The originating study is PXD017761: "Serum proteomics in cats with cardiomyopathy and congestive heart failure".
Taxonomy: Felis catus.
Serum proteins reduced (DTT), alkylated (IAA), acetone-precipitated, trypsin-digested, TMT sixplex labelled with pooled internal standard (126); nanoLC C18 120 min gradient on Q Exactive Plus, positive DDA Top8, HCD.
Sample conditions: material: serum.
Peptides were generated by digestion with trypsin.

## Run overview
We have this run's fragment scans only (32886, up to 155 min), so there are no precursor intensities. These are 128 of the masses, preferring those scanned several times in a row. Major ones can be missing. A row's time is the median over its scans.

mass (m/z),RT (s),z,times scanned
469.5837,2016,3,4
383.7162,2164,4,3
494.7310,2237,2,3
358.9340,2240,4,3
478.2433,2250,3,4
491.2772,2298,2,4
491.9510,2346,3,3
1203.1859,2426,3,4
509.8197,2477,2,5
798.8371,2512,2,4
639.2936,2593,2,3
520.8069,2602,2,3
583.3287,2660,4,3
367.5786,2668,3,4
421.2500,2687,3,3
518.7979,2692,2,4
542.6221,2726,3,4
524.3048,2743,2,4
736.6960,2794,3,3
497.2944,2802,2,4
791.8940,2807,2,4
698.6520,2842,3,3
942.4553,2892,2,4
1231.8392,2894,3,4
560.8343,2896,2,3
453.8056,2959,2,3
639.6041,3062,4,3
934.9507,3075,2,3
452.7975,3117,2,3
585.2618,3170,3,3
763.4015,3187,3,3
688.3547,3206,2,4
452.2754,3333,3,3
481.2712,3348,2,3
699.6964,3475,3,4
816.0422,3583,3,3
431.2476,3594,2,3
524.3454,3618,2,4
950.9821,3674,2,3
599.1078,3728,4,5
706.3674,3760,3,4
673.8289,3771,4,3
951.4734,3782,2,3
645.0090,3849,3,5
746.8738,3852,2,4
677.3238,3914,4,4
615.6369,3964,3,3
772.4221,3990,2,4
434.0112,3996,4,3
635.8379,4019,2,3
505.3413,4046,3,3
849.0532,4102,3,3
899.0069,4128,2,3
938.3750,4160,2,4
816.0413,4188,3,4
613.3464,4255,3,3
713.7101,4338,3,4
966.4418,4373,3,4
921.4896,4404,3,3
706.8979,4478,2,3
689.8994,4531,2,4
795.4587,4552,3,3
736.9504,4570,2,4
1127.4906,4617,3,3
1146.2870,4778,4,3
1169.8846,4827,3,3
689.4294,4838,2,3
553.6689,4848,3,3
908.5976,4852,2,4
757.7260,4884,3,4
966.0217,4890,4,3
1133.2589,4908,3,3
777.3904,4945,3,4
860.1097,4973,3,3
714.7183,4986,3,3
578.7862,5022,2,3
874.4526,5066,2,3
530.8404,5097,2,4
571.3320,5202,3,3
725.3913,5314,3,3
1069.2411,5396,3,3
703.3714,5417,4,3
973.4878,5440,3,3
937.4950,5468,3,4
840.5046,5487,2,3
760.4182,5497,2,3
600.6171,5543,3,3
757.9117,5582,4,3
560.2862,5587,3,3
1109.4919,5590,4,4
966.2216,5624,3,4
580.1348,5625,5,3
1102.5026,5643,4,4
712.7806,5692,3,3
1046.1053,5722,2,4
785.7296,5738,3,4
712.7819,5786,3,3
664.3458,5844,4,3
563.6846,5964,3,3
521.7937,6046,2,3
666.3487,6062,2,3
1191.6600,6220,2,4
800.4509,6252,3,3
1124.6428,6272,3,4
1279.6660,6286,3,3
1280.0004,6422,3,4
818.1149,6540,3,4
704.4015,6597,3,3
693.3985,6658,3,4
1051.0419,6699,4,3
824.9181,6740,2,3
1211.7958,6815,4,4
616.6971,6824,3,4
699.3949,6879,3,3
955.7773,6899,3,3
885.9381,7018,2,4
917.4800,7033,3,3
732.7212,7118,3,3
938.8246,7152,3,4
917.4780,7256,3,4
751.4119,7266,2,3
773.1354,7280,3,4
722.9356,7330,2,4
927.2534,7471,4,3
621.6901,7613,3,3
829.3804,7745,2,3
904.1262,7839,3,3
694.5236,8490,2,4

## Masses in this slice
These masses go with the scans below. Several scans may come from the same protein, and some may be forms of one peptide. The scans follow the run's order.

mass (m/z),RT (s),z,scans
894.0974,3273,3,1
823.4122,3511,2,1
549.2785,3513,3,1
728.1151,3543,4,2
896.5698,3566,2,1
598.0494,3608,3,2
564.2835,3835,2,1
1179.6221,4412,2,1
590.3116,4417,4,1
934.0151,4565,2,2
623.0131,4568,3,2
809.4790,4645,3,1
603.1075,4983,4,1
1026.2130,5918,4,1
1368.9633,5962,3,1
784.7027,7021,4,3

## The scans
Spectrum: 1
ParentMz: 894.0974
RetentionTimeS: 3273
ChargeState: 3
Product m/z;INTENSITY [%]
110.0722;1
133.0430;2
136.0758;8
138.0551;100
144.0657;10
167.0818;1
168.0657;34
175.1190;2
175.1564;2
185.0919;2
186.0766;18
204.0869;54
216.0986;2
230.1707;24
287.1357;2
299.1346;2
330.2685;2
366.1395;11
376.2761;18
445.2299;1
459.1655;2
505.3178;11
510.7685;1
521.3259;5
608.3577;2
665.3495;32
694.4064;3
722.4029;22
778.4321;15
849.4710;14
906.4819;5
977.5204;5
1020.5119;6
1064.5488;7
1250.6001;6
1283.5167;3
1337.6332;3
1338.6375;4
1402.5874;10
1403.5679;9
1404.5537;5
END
Fragment assignments: 133.04 is Imm-C(cam), 136.08 is Imm-Y, 230.17 is tag ion, 287.14 is internal SQA, 299.13 is internal SNP, 330.27 is a1, 376.28 is y1, 445.23 is b6-NH3²⁺, 459.17 is internal PSNC[Carbamidomethyl], 505.32 is y2, 510.77 is b7²⁺, 521.33 is b2, 608.36 is b3, 665.35 is y3, 694.41 is a4, 722.40 is b4, 778.43 is y4, 849.47 is y5, 906.48 is b6, 977.52 is y6, 1020.51 is b7, 1064.55 is y7, 1250.60 is y9, 1337.63 is y10, 1338.64 is y10+i
Leading candidate: K[TMT6plex]YSNPSNC[Carbamidomethyl]YSGESQAIC[Carbamidomethyl]EK[TMT6plex]
ID confidence: high
Source protein: Alpha-2-macroglobulin (A2M, A0ABI7YCN6)

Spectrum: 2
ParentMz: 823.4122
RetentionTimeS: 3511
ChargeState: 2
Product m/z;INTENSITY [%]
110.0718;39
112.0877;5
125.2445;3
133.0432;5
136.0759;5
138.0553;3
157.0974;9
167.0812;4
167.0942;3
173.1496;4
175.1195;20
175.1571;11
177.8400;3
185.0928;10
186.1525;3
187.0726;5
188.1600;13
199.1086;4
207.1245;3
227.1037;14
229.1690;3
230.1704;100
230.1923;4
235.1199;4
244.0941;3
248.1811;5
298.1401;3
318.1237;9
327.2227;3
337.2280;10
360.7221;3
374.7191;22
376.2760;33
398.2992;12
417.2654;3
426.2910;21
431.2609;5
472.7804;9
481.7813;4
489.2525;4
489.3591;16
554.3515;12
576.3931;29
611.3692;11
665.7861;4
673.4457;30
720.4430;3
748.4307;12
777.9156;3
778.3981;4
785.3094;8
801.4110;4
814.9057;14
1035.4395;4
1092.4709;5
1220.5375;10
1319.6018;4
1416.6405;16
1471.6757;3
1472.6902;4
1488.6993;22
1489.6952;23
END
Fragment assignments: 110.07 is Imm-H, 112.09 is Imm-R-NH3, 133.04 is Imm-C(cam), 175.12 is y1, 230.17 is tag ion, 318.12 is y2-NH3, 327.22 is b1, 398.30 is a2, 426.29 is b2, 431.26 is b6²⁺, 472.78 is b7-H2O²⁺, 481.78 is b7²⁺, 554.35 is b3, 611.37 is b4, 748.43 is b5, 785.31 is y6, 814.91 is parent-NH3²⁺, 1035.44 is y8, 1092.47 is y9, 1220.54 is y10, 1319.60 is y11
Leading candidate: [TMT6plex]-PVQGHLTMSMC[Carbamidomethyl]R
ID confidence: very high
Source protein: Alpha-2-macroglobulin (A2M, A0ABI7YCN6)

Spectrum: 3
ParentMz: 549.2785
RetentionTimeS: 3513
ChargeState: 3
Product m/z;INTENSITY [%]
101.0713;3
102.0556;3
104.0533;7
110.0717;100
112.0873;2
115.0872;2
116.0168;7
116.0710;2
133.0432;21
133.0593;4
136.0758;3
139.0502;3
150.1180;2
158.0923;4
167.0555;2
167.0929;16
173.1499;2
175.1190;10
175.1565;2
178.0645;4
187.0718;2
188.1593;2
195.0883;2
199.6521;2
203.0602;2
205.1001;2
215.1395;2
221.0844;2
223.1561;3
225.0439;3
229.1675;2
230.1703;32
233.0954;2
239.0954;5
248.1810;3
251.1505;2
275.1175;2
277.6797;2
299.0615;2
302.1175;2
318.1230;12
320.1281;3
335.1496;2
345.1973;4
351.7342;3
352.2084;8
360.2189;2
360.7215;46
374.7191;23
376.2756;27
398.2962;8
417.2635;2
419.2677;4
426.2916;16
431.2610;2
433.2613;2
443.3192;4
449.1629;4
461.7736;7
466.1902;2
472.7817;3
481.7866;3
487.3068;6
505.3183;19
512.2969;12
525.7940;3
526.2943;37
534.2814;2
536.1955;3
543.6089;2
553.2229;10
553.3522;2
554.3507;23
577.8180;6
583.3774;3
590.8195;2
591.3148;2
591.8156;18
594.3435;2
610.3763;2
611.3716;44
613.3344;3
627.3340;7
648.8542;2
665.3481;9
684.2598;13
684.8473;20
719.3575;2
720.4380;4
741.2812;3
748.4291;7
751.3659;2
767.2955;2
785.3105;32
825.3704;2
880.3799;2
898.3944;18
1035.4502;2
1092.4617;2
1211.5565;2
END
The same neutral mass as scan 2, at another charge and at about the same time. Recurring here: that scan's b3, b4, b5, b6²⁺, b7²⁺, y1, y6 and y8.
Fragment assignments: 101.07 is Imm-Q, 104.05 is Imm-M, 110.07 is Imm-H, 112.09 is Imm-R-NH3, 133.04 is Imm-C(cam), 158.09 is y1-NH3, 167.09 is internal GH-CO, 175.12 is y1, 195.09 is internal GH, 205.10 is internal TM-CO, 215.14 is internal LT, 223.16 is internal HL-CO, 230.17 is tag ion, 233.10 is internal TM, 251.15 is internal HL, 302.12 is internal TMS-H2O, 318.12 is y2-NH3, 320.13 is internal TMS, 335.15 is y2, 374.72 is b5²⁺, 398.30 is a2, 426.29 is b2, 431.26 is b6²⁺, 449.16 is y3-NH3, 466.19 is y3, 472.78 is b7-H2O²⁺, 481.79 is b7²⁺, 536.20 is y4-NH3, 553.22 is y4, 554.35 is b3, 583.38 is a4, 590.82 is b9²⁺, 594.34 is b4-NH3, 611.37 is b4, 684.26 is y5, 720.44 is a5, 748.43 is b5, 767.30 is y6-H2O, 785.31 is y6, 880.38 is y7-H2O, 898.39 is y7, 1035.45 is y8
Leading candidate: [TMT6plex]-PVQGHLTMSMC[Carbamidomethyl]R
ID confidence: very high
Source protein: Alpha-2-macroglobulin (A2M, A0ABI7YCN6)

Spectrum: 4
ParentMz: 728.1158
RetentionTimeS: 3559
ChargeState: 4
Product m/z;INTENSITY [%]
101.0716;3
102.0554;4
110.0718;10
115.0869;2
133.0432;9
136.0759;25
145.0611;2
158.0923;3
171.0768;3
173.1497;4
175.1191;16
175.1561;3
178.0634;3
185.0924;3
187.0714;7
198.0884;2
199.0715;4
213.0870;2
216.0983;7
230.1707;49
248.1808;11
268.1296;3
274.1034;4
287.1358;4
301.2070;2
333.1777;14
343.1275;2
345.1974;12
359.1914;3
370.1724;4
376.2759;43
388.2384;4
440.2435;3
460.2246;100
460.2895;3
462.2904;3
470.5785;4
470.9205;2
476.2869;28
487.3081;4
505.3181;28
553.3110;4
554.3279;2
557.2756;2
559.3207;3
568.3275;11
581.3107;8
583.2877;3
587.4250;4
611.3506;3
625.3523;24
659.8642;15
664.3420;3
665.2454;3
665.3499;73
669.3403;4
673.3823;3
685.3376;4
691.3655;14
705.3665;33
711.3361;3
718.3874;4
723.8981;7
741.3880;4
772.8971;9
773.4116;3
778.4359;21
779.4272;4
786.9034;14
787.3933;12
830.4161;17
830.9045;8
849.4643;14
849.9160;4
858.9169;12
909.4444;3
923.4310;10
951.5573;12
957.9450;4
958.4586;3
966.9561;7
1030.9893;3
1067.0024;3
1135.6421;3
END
Relative to scan 1, the neutral mass is about 229.16 Da heavier. Shared peaks include that scan's y1, y2, y3, y4 and y5. Moved by the same mass, divided by the ion's charge: scan 1's b4 to 951.56, b6 to 1135.64, b7²⁺ to 625.35.
Fragment assignments: 101.07 is Imm-Q, 102.06 is Imm-E, 133.04 is Imm-C(cam), 136.08 is Imm-Y, 145.06 is internal SG, 185.09 is internal PS, 187.07 is internal GE, 198.09 is internal SQ-H2O, 216.10 is internal SQ, 230.17 is tag ion, 274.10 is internal SGE, 287.14 is internal SQA, 333.18 is y3²⁺, 376.28 is y1, 476.29 is b4²⁺, 487.31 is y2-H2O, 505.32 is y2, 559.32 is b6-H2O²⁺, 568.33 is b6²⁺, 587.43 is b1, 625.35 is b7²⁺, 665.35 is y3, 669.34 is y10²⁺, 705.37 is b8²⁺, 778.44 is y4, 786.90 is b9²⁺, 830.42 is b10²⁺, 849.46 is y5, 849.92 is b11-H2O²⁺, 858.92 is b11²⁺, 923.43 is b12²⁺, 951.56 is b4, 957.95 is b13-H2O²⁺, 958.46 is b13-NH3²⁺, 966.96 is b13²⁺, 1030.99 is b14²⁺, 1135.64 is b6
Leading candidate: [TMT6plex]-K[TMT6plex]YSNPSNC[Carbamidomethyl]YSGESQAIC[Carbamidomethyl]EK[TMT6plex]
ID confidence: very high
Source protein: Alpha-2-macroglobulin (A2M, A0ABI7YCN6)

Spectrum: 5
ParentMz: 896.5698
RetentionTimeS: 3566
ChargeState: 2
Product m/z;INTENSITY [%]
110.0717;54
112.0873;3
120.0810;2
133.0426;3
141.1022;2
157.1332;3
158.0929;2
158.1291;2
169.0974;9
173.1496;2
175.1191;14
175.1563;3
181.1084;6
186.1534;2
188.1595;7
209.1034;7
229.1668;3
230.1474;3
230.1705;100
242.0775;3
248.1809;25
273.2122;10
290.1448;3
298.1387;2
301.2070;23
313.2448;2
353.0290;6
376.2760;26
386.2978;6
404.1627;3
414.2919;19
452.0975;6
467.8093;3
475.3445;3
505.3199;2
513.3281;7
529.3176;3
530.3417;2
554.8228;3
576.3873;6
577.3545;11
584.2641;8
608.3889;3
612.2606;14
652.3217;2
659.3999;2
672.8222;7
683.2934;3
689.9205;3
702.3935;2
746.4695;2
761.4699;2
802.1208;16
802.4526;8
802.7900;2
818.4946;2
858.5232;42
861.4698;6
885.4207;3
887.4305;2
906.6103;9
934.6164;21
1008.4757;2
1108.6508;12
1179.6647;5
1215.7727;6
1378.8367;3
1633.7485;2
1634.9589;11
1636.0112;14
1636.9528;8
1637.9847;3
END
Fragment assignments: 230.17 is tag ion, 273.21 is a1, 301.21 is b1, 376.28 is y1, 386.30 is a2, 414.29 is b2, 475.34 is y2, 576.39 is y3, 577.35 is b3, 608.39 is y7²⁺, 659.40 is b8²⁺, 689.92 is y8²⁺, 746.47 is y9²⁺, 761.47 is y5, 858.52 is y6, 906.61 is a4, 934.62 is b4, 1215.77 is y7, 1378.84 is y8
Leading candidate: [TMT6plex]-AIYK[TMT6plex]PGQTVK[TMT6plex]
ID confidence: very high
Source protein: Alpha-2-macroglobulin (A2M, A0ABI7YCN6)

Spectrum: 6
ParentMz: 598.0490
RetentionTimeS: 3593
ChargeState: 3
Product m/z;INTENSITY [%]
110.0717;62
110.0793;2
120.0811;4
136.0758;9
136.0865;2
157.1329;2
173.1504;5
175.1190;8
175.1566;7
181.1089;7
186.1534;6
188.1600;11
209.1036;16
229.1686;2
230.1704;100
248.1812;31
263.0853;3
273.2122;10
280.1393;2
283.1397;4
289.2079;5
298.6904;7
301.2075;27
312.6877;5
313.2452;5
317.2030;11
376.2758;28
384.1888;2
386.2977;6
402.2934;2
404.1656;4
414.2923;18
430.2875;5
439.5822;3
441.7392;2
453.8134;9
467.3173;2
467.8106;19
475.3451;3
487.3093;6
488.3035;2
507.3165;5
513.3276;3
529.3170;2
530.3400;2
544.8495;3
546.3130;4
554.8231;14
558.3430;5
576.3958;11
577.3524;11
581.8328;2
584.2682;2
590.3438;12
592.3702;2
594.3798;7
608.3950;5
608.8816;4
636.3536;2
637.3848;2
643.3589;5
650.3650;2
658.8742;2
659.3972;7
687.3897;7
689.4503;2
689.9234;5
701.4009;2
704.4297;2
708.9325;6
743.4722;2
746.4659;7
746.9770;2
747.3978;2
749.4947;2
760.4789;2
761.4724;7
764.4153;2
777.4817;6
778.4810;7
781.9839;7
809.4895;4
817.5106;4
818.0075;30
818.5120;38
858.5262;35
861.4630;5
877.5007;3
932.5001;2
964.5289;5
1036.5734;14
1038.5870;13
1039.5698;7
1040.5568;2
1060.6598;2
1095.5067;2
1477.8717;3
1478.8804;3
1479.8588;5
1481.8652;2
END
Same neutral mass as scan 5, at another charge and at about the same time. The peaks in common include scan 5's y1, y2, y3, y5, y6, y7²⁺, y8²⁺ and y9²⁺.
Fragment assignments: 136.08 is Imm-Y, 230.17 is tag ion, 273.21 is a1, 283.14 is internal PGQ, 301.21 is b1, 376.28 is y1, 384.19 is internal PGQT, 386.30 is a2, 414.29 is b2, 467.81 is b4²⁺, 475.35 is y2, 544.85 is b6²⁺, 576.40 is y3, 577.35 is b3, 592.37 is parent-NH3³⁺, 608.40 is y7²⁺, 608.88 is b7²⁺, 659.40 is b8²⁺, 689.92 is y8²⁺, 708.93 is b9²⁺, 743.47 is y5-H2O, 746.47 is y9²⁺, 761.47 is y5, 858.53 is y6
Leading candidate: [TMT6plex]-AIYK[TMT6plex]PGQTVK[TMT6plex]
ID confidence: very high
Source protein: Alpha-2-macroglobulin (A2M, A0ABI7YCN6)

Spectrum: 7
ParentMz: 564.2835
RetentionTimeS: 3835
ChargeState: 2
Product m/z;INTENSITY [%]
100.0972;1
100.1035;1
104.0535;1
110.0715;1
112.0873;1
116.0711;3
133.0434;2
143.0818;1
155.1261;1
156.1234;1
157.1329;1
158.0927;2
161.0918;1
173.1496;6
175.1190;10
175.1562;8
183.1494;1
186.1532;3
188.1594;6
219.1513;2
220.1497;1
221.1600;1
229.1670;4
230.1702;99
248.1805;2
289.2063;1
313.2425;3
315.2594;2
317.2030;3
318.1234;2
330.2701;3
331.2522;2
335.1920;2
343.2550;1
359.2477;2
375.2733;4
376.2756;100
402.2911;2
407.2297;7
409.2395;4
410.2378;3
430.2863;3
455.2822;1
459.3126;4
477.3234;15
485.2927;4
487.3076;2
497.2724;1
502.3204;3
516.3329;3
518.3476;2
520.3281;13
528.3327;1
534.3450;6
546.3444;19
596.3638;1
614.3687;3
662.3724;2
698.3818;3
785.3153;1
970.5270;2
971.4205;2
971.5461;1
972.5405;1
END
Fragment assignments: no assignments
Leading candidate: no peptide assigned

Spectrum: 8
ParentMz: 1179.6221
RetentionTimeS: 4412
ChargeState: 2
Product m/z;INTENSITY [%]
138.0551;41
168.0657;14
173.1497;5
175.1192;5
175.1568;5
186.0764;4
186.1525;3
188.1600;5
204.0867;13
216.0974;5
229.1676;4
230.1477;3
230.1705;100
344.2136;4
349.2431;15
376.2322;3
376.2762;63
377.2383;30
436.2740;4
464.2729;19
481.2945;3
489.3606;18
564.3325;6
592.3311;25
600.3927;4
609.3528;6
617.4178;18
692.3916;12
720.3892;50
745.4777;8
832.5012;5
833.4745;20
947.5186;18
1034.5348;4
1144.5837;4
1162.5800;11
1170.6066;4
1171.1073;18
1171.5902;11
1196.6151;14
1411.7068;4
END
Fragment assignments: 216.10 is internal SQ, 230.17 is tag ion, 349.24 is a1, 376.28 is y1, 377.24 is b1, 436.27 is a2, 464.27 is b2, 489.36 is y2, 564.33 is a3, 592.33 is b3, 600.39 is y3-NH3, 617.42 is y3, 692.39 is a4, 720.39 is b4, 745.48 is y4, 832.50 is y5, 833.47 is b5, 947.52 is b6, 1034.53 is b7, 1144.58 is b8-H2O, 1170.61 is parent-H2O²⁺, 1171.11 is parent-NH3²⁺, 1196.62 is y8, 1411.71 is y10
Leading candidate: [TMT6plex]-FSQQLNSQGC[Carbamidomethyl]FSQQIK[TMT6plex]
ID confidence: very high
Source protein: Alpha-2-macroglobulin (A2M, A0ABI7YCN6)

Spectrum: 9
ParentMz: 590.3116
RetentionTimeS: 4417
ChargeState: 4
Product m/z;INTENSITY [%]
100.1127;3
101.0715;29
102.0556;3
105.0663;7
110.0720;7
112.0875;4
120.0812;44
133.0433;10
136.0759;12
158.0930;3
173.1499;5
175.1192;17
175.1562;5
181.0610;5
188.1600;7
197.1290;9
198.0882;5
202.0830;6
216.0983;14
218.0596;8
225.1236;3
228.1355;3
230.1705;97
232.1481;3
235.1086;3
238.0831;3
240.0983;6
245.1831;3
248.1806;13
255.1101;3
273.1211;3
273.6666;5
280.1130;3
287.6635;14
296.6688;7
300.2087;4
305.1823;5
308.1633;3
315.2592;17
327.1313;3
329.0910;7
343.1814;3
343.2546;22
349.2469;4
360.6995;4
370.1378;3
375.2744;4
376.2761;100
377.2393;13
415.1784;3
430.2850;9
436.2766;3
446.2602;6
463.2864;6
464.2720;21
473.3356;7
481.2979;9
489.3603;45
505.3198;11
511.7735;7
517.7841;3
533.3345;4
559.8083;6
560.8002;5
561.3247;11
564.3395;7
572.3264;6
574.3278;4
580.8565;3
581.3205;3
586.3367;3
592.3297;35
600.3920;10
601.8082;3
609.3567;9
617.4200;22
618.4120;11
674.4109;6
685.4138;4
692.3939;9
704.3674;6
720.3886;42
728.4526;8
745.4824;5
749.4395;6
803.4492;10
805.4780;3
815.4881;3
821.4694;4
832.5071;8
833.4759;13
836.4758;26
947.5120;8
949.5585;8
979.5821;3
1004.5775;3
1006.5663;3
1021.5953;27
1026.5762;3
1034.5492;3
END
The same neutral mass as scan 8, in a different charge state and at about the same time. The peaks in common include that scan's b5, b6, b7, y1, y2, y3, y4 and y5.
Fragment assignments: 101.07 is Imm-Q, 120.08 is Imm-F, 133.04 is Imm-C(cam), 230.17 is tag ion, 245.18 is y2²⁺, 255.11 is internal SQG-H2O, 273.12 is internal SQG, 349.25 is a1, 376.28 is y1, 377.24 is b1, 436.28 is a2, 446.26 is b2-H2O, 464.27 is b2, 489.36 is y2, 564.34 is a3, 592.33 is b3, 600.39 is y3-NH3, 617.42 is y3, 692.39 is a4, 720.39 is b4, 728.45 is y4-NH3, 745.48 is y4, 805.48 is a5, 815.49 is y5-NH3, 832.51 is y5, 833.48 is b5, 947.51 is b6, 979.58 is y6, 1034.55 is b7
Leading candidate: [TMT6plex]-FSQQLNSQGC[Carbamidomethyl]FSQQIK[TMT6plex]
ID confidence: very high
Source protein: Alpha-2-macroglobulin (A2M, A0ABI7YCN6)

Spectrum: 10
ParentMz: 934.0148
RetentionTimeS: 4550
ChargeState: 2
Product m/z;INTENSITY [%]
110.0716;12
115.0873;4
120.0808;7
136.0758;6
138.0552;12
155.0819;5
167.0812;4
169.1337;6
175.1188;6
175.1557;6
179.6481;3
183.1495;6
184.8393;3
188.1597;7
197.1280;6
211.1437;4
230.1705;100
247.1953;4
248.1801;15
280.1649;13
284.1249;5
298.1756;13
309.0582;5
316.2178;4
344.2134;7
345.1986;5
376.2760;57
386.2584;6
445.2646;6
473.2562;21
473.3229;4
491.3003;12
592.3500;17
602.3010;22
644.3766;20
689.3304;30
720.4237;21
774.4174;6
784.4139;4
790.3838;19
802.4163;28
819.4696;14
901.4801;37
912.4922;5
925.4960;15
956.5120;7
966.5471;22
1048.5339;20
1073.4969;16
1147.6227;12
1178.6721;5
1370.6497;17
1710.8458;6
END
Fragment assignments: 120.08 is Imm-F, 230.17 is tag ion, 316.22 is a1, 344.21 is b1, 376.28 is y1, 445.26 is a2, 473.26 is b2, 491.30 is y2, 592.35 is y3, 602.30 is b3, 689.33 is b4, 774.42 is a5, 802.42 is b5, 819.47 is y5, 901.48 is b6, 925.50 is parent-NH3²⁺, 966.55 is y6, 1147.62 is b8
Leading candidate: [TMT6plex]-NEESLVFVQTDK[TMT6plex]
ID confidence: very high
Source protein: Alpha-2-macroglobulin (A2M, A0ABI7YCN6)

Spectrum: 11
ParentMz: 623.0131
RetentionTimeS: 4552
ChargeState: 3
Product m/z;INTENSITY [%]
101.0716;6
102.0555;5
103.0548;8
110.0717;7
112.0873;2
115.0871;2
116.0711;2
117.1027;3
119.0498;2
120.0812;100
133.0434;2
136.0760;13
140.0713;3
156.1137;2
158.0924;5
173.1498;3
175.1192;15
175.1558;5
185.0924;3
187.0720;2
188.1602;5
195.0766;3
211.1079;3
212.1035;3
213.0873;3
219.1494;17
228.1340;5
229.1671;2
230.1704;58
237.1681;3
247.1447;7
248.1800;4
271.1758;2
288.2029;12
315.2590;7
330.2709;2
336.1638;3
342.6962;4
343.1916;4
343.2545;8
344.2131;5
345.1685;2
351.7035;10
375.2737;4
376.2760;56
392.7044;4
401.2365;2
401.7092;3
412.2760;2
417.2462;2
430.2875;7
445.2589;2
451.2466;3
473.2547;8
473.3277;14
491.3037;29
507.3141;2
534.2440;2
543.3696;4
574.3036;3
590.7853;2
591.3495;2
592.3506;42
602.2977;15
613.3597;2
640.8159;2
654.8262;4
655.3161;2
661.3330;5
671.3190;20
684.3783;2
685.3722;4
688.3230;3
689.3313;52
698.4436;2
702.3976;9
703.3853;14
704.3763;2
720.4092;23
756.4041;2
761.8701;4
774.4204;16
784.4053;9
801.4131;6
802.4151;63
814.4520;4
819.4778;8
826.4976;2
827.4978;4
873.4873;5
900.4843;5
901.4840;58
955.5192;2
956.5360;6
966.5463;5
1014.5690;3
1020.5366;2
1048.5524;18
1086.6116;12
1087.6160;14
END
The same neutral mass as scan 10, at another charge and at about the same time. Recurring here: that scan's b4, b5, b6, y1, y2, y3, y5 and y6.
Fragment assignments: 101.07 is Imm-Q, 102.06 is Imm-E, 120.08 is Imm-F, 219.15 is internal VF-CO, 228.13 is internal VQ, 230.17 is tag ion, 247.14 is internal VF, 344.21 is b1, 351.70 is y4-H2O²⁺, 376.28 is y1, 401.24 is y5-H2O²⁺, 445.26 is a2, 473.25 is b2, 491.30 is y2, 574.30 is a3, 592.35 is y3, 602.30 is b3, 661.33 is a4, 671.32 is b4-H2O, 689.33 is b4, 702.40 is y4-H2O, 703.39 is y4-NH3, 720.41 is y4, 774.42 is a5, 784.41 is b5-H2O, 802.42 is b5, 819.48 is y5, 873.49 is a6, 901.48 is b6, 966.55 is y6, 1048.55 is b7
Leading candidate: [TMT6plex]-NEESLVFVQTDK[TMT6plex]
ID confidence: very high
Source protein: Alpha-2-macroglobulin (A2M, A0ABI7YCN6)

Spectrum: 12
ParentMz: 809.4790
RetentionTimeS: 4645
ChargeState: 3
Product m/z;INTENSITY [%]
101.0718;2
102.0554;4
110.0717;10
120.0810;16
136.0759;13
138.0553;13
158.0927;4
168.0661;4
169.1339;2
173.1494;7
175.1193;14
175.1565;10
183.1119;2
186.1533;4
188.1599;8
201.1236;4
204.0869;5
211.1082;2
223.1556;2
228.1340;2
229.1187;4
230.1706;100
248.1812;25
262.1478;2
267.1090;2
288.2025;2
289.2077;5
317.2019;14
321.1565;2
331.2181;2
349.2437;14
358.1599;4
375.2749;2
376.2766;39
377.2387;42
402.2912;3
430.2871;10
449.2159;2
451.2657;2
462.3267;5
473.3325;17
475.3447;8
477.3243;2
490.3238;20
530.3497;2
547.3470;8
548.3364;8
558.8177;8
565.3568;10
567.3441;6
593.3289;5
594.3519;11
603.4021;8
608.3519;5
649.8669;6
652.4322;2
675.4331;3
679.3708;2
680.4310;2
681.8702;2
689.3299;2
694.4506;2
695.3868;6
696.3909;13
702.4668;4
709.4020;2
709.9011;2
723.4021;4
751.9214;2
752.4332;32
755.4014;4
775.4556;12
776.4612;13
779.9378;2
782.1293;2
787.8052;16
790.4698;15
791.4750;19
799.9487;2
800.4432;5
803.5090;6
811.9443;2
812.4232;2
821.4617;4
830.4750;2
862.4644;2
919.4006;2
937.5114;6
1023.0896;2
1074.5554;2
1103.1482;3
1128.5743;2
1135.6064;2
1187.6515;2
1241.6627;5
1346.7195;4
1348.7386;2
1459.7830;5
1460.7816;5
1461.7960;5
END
Fragment assignments: 101.07 is Imm-Q, 102.06 is Imm-E, 120.08 is Imm-F, 230.17 is tag ion, 289.21 is a1, 317.20 is b1, 376.28 is y1, 475.34 is y2, 558.82 is b6²⁺, 603.40 is y3, 608.35 is b7²⁺, 681.87 is b8²⁺, 702.47 is y4, 755.40 is b9²⁺, 787.81 is parent-CH4SO³⁺, 803.51 is y5, 811.94 is b10²⁺, 862.46 is b11²⁺
Leading candidate: [TMT6plex]-SPSK[TMT6plex]EEVM[Oxidation]FLTVQVK[TMT6plex] isolated at M+1
ID confidence: high
Source protein: Alpha-2-macroglobulin (A2M, A0ABI7YCN6)

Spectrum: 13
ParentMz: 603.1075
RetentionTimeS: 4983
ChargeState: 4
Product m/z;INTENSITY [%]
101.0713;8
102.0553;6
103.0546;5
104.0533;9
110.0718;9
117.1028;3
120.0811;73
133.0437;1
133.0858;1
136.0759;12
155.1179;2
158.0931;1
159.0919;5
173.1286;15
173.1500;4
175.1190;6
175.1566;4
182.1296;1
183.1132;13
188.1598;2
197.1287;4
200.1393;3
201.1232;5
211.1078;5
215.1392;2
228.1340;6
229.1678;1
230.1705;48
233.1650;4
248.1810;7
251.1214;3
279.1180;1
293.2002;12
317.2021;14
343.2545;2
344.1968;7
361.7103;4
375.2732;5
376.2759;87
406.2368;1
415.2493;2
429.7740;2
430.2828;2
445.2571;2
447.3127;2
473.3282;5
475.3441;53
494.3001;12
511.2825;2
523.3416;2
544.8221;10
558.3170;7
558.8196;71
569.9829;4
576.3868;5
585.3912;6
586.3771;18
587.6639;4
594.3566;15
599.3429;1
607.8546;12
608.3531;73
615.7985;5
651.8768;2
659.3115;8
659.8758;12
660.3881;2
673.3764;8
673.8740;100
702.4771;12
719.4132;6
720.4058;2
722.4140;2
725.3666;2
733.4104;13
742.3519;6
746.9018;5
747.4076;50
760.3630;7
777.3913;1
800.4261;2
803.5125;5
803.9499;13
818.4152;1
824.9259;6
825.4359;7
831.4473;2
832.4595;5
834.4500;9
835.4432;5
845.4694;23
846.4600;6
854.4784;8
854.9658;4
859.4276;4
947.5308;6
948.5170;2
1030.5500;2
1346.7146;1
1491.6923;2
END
Fragment assignments: 101.07 is Imm-Q, 102.06 is Imm-E, 104.05 is Imm-M, 120.08 is Imm-F, 173.13 is internal TV-CO, 183.11 is internal TV-H2O, 197.13 is internal LT-H2O, 200.14 is internal VQ-CO, 201.12 is internal TV, 215.14 is internal LT, 228.13 is internal VQ, 230.17 is tag ion, 251.12 is internal MF-CO, 279.12 is internal MF, 317.20 is b1, 376.28 is y1, 429.77 is b4²⁺, 475.34 is y2, 494.30 is b5²⁺, 558.82 is b6²⁺, 585.39 is y3-H2O, 586.38 is y3-NH3, 599.34 is b7-H2O²⁺, 608.35 is b7²⁺, 673.87 is b8²⁺, 702.48 is y4, 747.41 is b9²⁺, 803.51 is y5, 803.95 is b10²⁺, 845.47 is b11-H2O²⁺, 854.48 is b11²⁺
Leading candidate: [TMT6plex]-SPSK[TMT6plex]EEVMFLTVQVK[TMT6plex]
ID confidence: very high
Source protein: Alpha-2-macroglobulin (A2M, A0ABI7YCN6)

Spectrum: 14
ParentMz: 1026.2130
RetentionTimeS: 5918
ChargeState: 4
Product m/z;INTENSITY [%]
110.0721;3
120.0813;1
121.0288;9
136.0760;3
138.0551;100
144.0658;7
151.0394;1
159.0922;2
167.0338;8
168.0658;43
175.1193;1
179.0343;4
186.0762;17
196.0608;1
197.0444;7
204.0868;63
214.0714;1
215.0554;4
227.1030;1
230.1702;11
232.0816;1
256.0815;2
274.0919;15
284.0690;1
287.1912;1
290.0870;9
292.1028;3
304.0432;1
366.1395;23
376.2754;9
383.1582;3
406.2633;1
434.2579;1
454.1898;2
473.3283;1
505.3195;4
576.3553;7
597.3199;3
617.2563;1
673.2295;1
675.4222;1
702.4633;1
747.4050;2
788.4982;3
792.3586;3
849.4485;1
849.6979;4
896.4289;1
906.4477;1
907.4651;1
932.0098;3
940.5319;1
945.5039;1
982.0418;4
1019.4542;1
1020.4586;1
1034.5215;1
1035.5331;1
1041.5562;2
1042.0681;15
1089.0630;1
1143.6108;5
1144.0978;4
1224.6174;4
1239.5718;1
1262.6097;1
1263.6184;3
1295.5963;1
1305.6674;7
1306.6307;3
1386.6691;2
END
Fragment assignments: 120.08 is Imm-F, 138.06 is ox HexNAc fragment, 144.07 is ox HexNAc fragment, 168.07 is ox HexNAc-2H2O, 186.08 is ox HexNAc-H2O, 204.09 is ox HexNAc, 230.17 is tag ion, 274.09 is ox NeuAc-H2O, 287.19 is b1, 292.10 is ox NeuAc, 366.14 is ox HexHexNAc, 376.28 is y1, 505.32 is y2, 576.36 is y3, 675.42 is y4, 940.53 is Y0²⁺, 1042.07 is Y1²⁺, 1143.61 is Y2²⁺, 1305.67 is Y4²⁺
Leading candidate: [TMT6plex]-GNQSLFTDLVAEK[TMT6plex], glycosylated (about 2222 Da of glycan, composition uncertain)
ID confidence: high
Source protein: Alpha-2-macroglobulin (A2M, A0ABI7YCN6)

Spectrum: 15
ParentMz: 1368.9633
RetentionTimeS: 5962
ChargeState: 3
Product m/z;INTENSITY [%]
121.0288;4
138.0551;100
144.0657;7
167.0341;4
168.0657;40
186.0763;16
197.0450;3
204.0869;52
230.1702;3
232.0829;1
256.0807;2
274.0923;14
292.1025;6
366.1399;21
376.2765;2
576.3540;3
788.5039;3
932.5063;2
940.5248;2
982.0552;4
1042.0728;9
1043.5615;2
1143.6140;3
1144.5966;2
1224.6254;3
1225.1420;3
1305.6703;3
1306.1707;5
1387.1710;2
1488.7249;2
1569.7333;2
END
Fragment assignments: 138.06 is ox HexNAc fragment, 144.07 is ox HexNAc fragment, 168.07 is ox HexNAc-2H2O, 186.08 is ox HexNAc-H2O, 204.09 is ox HexNAc, 230.17 is tag ion, 366.14 is ox HexHexNAc, 376.28 is y1, 576.35 is y3, 788.50 is y5, 940.52 is Y0²⁺, 1042.07 is Y1²⁺, 1143.61 is Y2²⁺, 1224.63 is Y3²⁺, 1305.67 is Y4²⁺, 1306.17 is Y4²⁺+i
Leading candidate: [TMT6plex]-GNQSLFTDLVAEK[TMT6plex], glycosylated (about 2223 Da of glycan, composition uncertain), taking the precursor as the M+2 isotope peak
ID confidence: high
Source protein: Alpha-2-macroglobulin (A2M, A0ABI7YCN6)

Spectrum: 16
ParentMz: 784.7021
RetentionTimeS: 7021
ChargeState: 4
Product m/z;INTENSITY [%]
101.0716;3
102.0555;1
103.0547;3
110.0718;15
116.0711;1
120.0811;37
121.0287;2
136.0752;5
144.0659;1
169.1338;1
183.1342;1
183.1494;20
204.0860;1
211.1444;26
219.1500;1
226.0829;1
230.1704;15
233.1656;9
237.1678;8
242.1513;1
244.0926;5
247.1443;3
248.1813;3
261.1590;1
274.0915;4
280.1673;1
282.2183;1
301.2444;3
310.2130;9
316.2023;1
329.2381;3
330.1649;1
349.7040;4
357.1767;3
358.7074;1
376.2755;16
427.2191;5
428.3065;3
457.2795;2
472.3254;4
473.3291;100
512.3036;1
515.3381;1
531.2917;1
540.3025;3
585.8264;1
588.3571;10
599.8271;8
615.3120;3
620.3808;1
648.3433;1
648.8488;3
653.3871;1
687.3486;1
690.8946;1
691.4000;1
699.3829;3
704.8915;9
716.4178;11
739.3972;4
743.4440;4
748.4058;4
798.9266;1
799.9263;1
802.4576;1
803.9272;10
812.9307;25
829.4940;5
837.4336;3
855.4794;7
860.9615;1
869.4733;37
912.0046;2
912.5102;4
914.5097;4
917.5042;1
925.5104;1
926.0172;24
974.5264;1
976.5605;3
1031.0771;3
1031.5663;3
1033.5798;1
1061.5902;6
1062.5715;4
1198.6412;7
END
Fragment assignments: 101.07 is Imm-Q, 102.06 is Imm-E, 110.07 is Imm-H, 120.08 is Imm-F, 183.15 is internal PL-CO, 211.14 is internal PL, 219.15 is internal VF-CO, 230.17 is tag ion, 233.17 is internal FI-CO, 237.17 is y2²⁺, 242.15 is internal IQ, 244.09 is internal QD, 247.14 is internal VF, 261.16 is internal FI, 301.24 is a1, 310.21 is internal PLV, 329.24 is b1, 330.16 is internal LSE, 349.70 is y4-H2O²⁺, 357.18 is internal IQD, 358.71 is y4²⁺, 376.28 is y1, 427.22 is internal PLSE, 428.31 is b2, 457.28 is internal PLVF, 473.33 is y2, 515.34 is b3, 540.30 is internal PLSEL, 588.36 is y3, 599.83 is b9²⁺, 648.34 is b10²⁺, 653.39 is internal PLSELI, 699.38 is y4-NH3, 704.89 is b11²⁺, 716.42 is y4, 739.40 is b12-H2O²⁺, 743.44 is b5, 748.41 is b12²⁺, 803.93 is b13-H2O²⁺, 812.93 is b13²⁺, 829.49 is y5, 860.96 is b14-NH3²⁺, 869.47 is b14²⁺, 914.51 is b7, 917.50 is b15-NH3²⁺, 926.02 is b15²⁺, 974.53 is b16²⁺, 976.56 is y6, 1031.08 is b17²⁺, 1033.58 is a8, 1061.59 is b8, 1198.64 is b9
Leading candidate: [TMT6plex]-VVSLDGNFHPLSELIPLVFIQDPK[TMT6plex]
ID confidence: very high
Source protein: Alpha-2-macroglobulin (A2M, A0ABI7YCN6)

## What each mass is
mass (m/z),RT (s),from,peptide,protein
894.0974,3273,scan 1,K[TMT6plex]YSNPSNC[Carbamidomethyl]YSGESQAIC[Carbamidomethyl]EK[TMT6plex],A2M
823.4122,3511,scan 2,[TMT6plex]-PVQGHLTMSMC[Carbamidomethyl]R,A2M
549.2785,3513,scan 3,[TMT6plex]-PVQGHLTMSMC[Carbamidomethyl]R,A2M
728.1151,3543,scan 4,[TMT6plex]-K[TMT6plex]YSNPSNC[Carbamidomethyl]YSGESQAIC[Carbamidomethyl]EK[TMT6plex],A2M
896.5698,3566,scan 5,[TMT6plex]-AIYK[TMT6plex]PGQTVK[TMT6plex],A2M
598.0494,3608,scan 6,[TMT6plex]-AIYK[TMT6plex]PGQTVK[TMT6plex],A2M
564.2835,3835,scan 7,unlabelled,-
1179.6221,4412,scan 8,[TMT6plex]-FSQQLNSQGC[Carbamidomethyl]FSQQIK[TMT6plex],A2M
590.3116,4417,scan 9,[TMT6plex]-FSQQLNSQGC[Carbamidomethyl]FSQQIK[TMT6plex],A2M
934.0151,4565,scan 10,[TMT6plex]-NEESLVFVQTDK[TMT6plex],A2M
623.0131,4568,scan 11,[TMT6plex]-NEESLVFVQTDK[TMT6plex],A2M
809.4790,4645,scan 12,[TMT6plex]-SPSK[TMT6plex]EEVM[Oxidation]FLTVQVK[TMT6plex] isolated at M+1,A2M
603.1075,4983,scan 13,[TMT6plex]-SPSK[TMT6plex]EEVMFLTVQVK[TMT6plex],A2M
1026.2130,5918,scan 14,"[TMT6plex]-GNQSLFTDLVAEK[TMT6plex] with an N-glycan of about 2222 Da, composition not settled",A2M
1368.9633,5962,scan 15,"[TMT6plex]-GNQSLFTDLVAEK[TMT6plex] with an N-glycan of about 2223 Da, composition not settled, taking the precursor as the M+2 isotope peak",A2M
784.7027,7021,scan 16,[TMT6plex]-VVSLDGNFHPLSELIPLVFIQDPK[TMT6plex],A2M

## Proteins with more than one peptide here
- Scans 1, 2, 3, 4, 5, 6, 8, 9, 10, 11, 12, 13, 14, 15 and 16: 8 peptides of Alpha-2-macroglobulin (A2M, A0ABI7YCN6). These scans cover residues 58-70, 83-97, 113-134, 137-160 and 248-294 of its 1464 residues.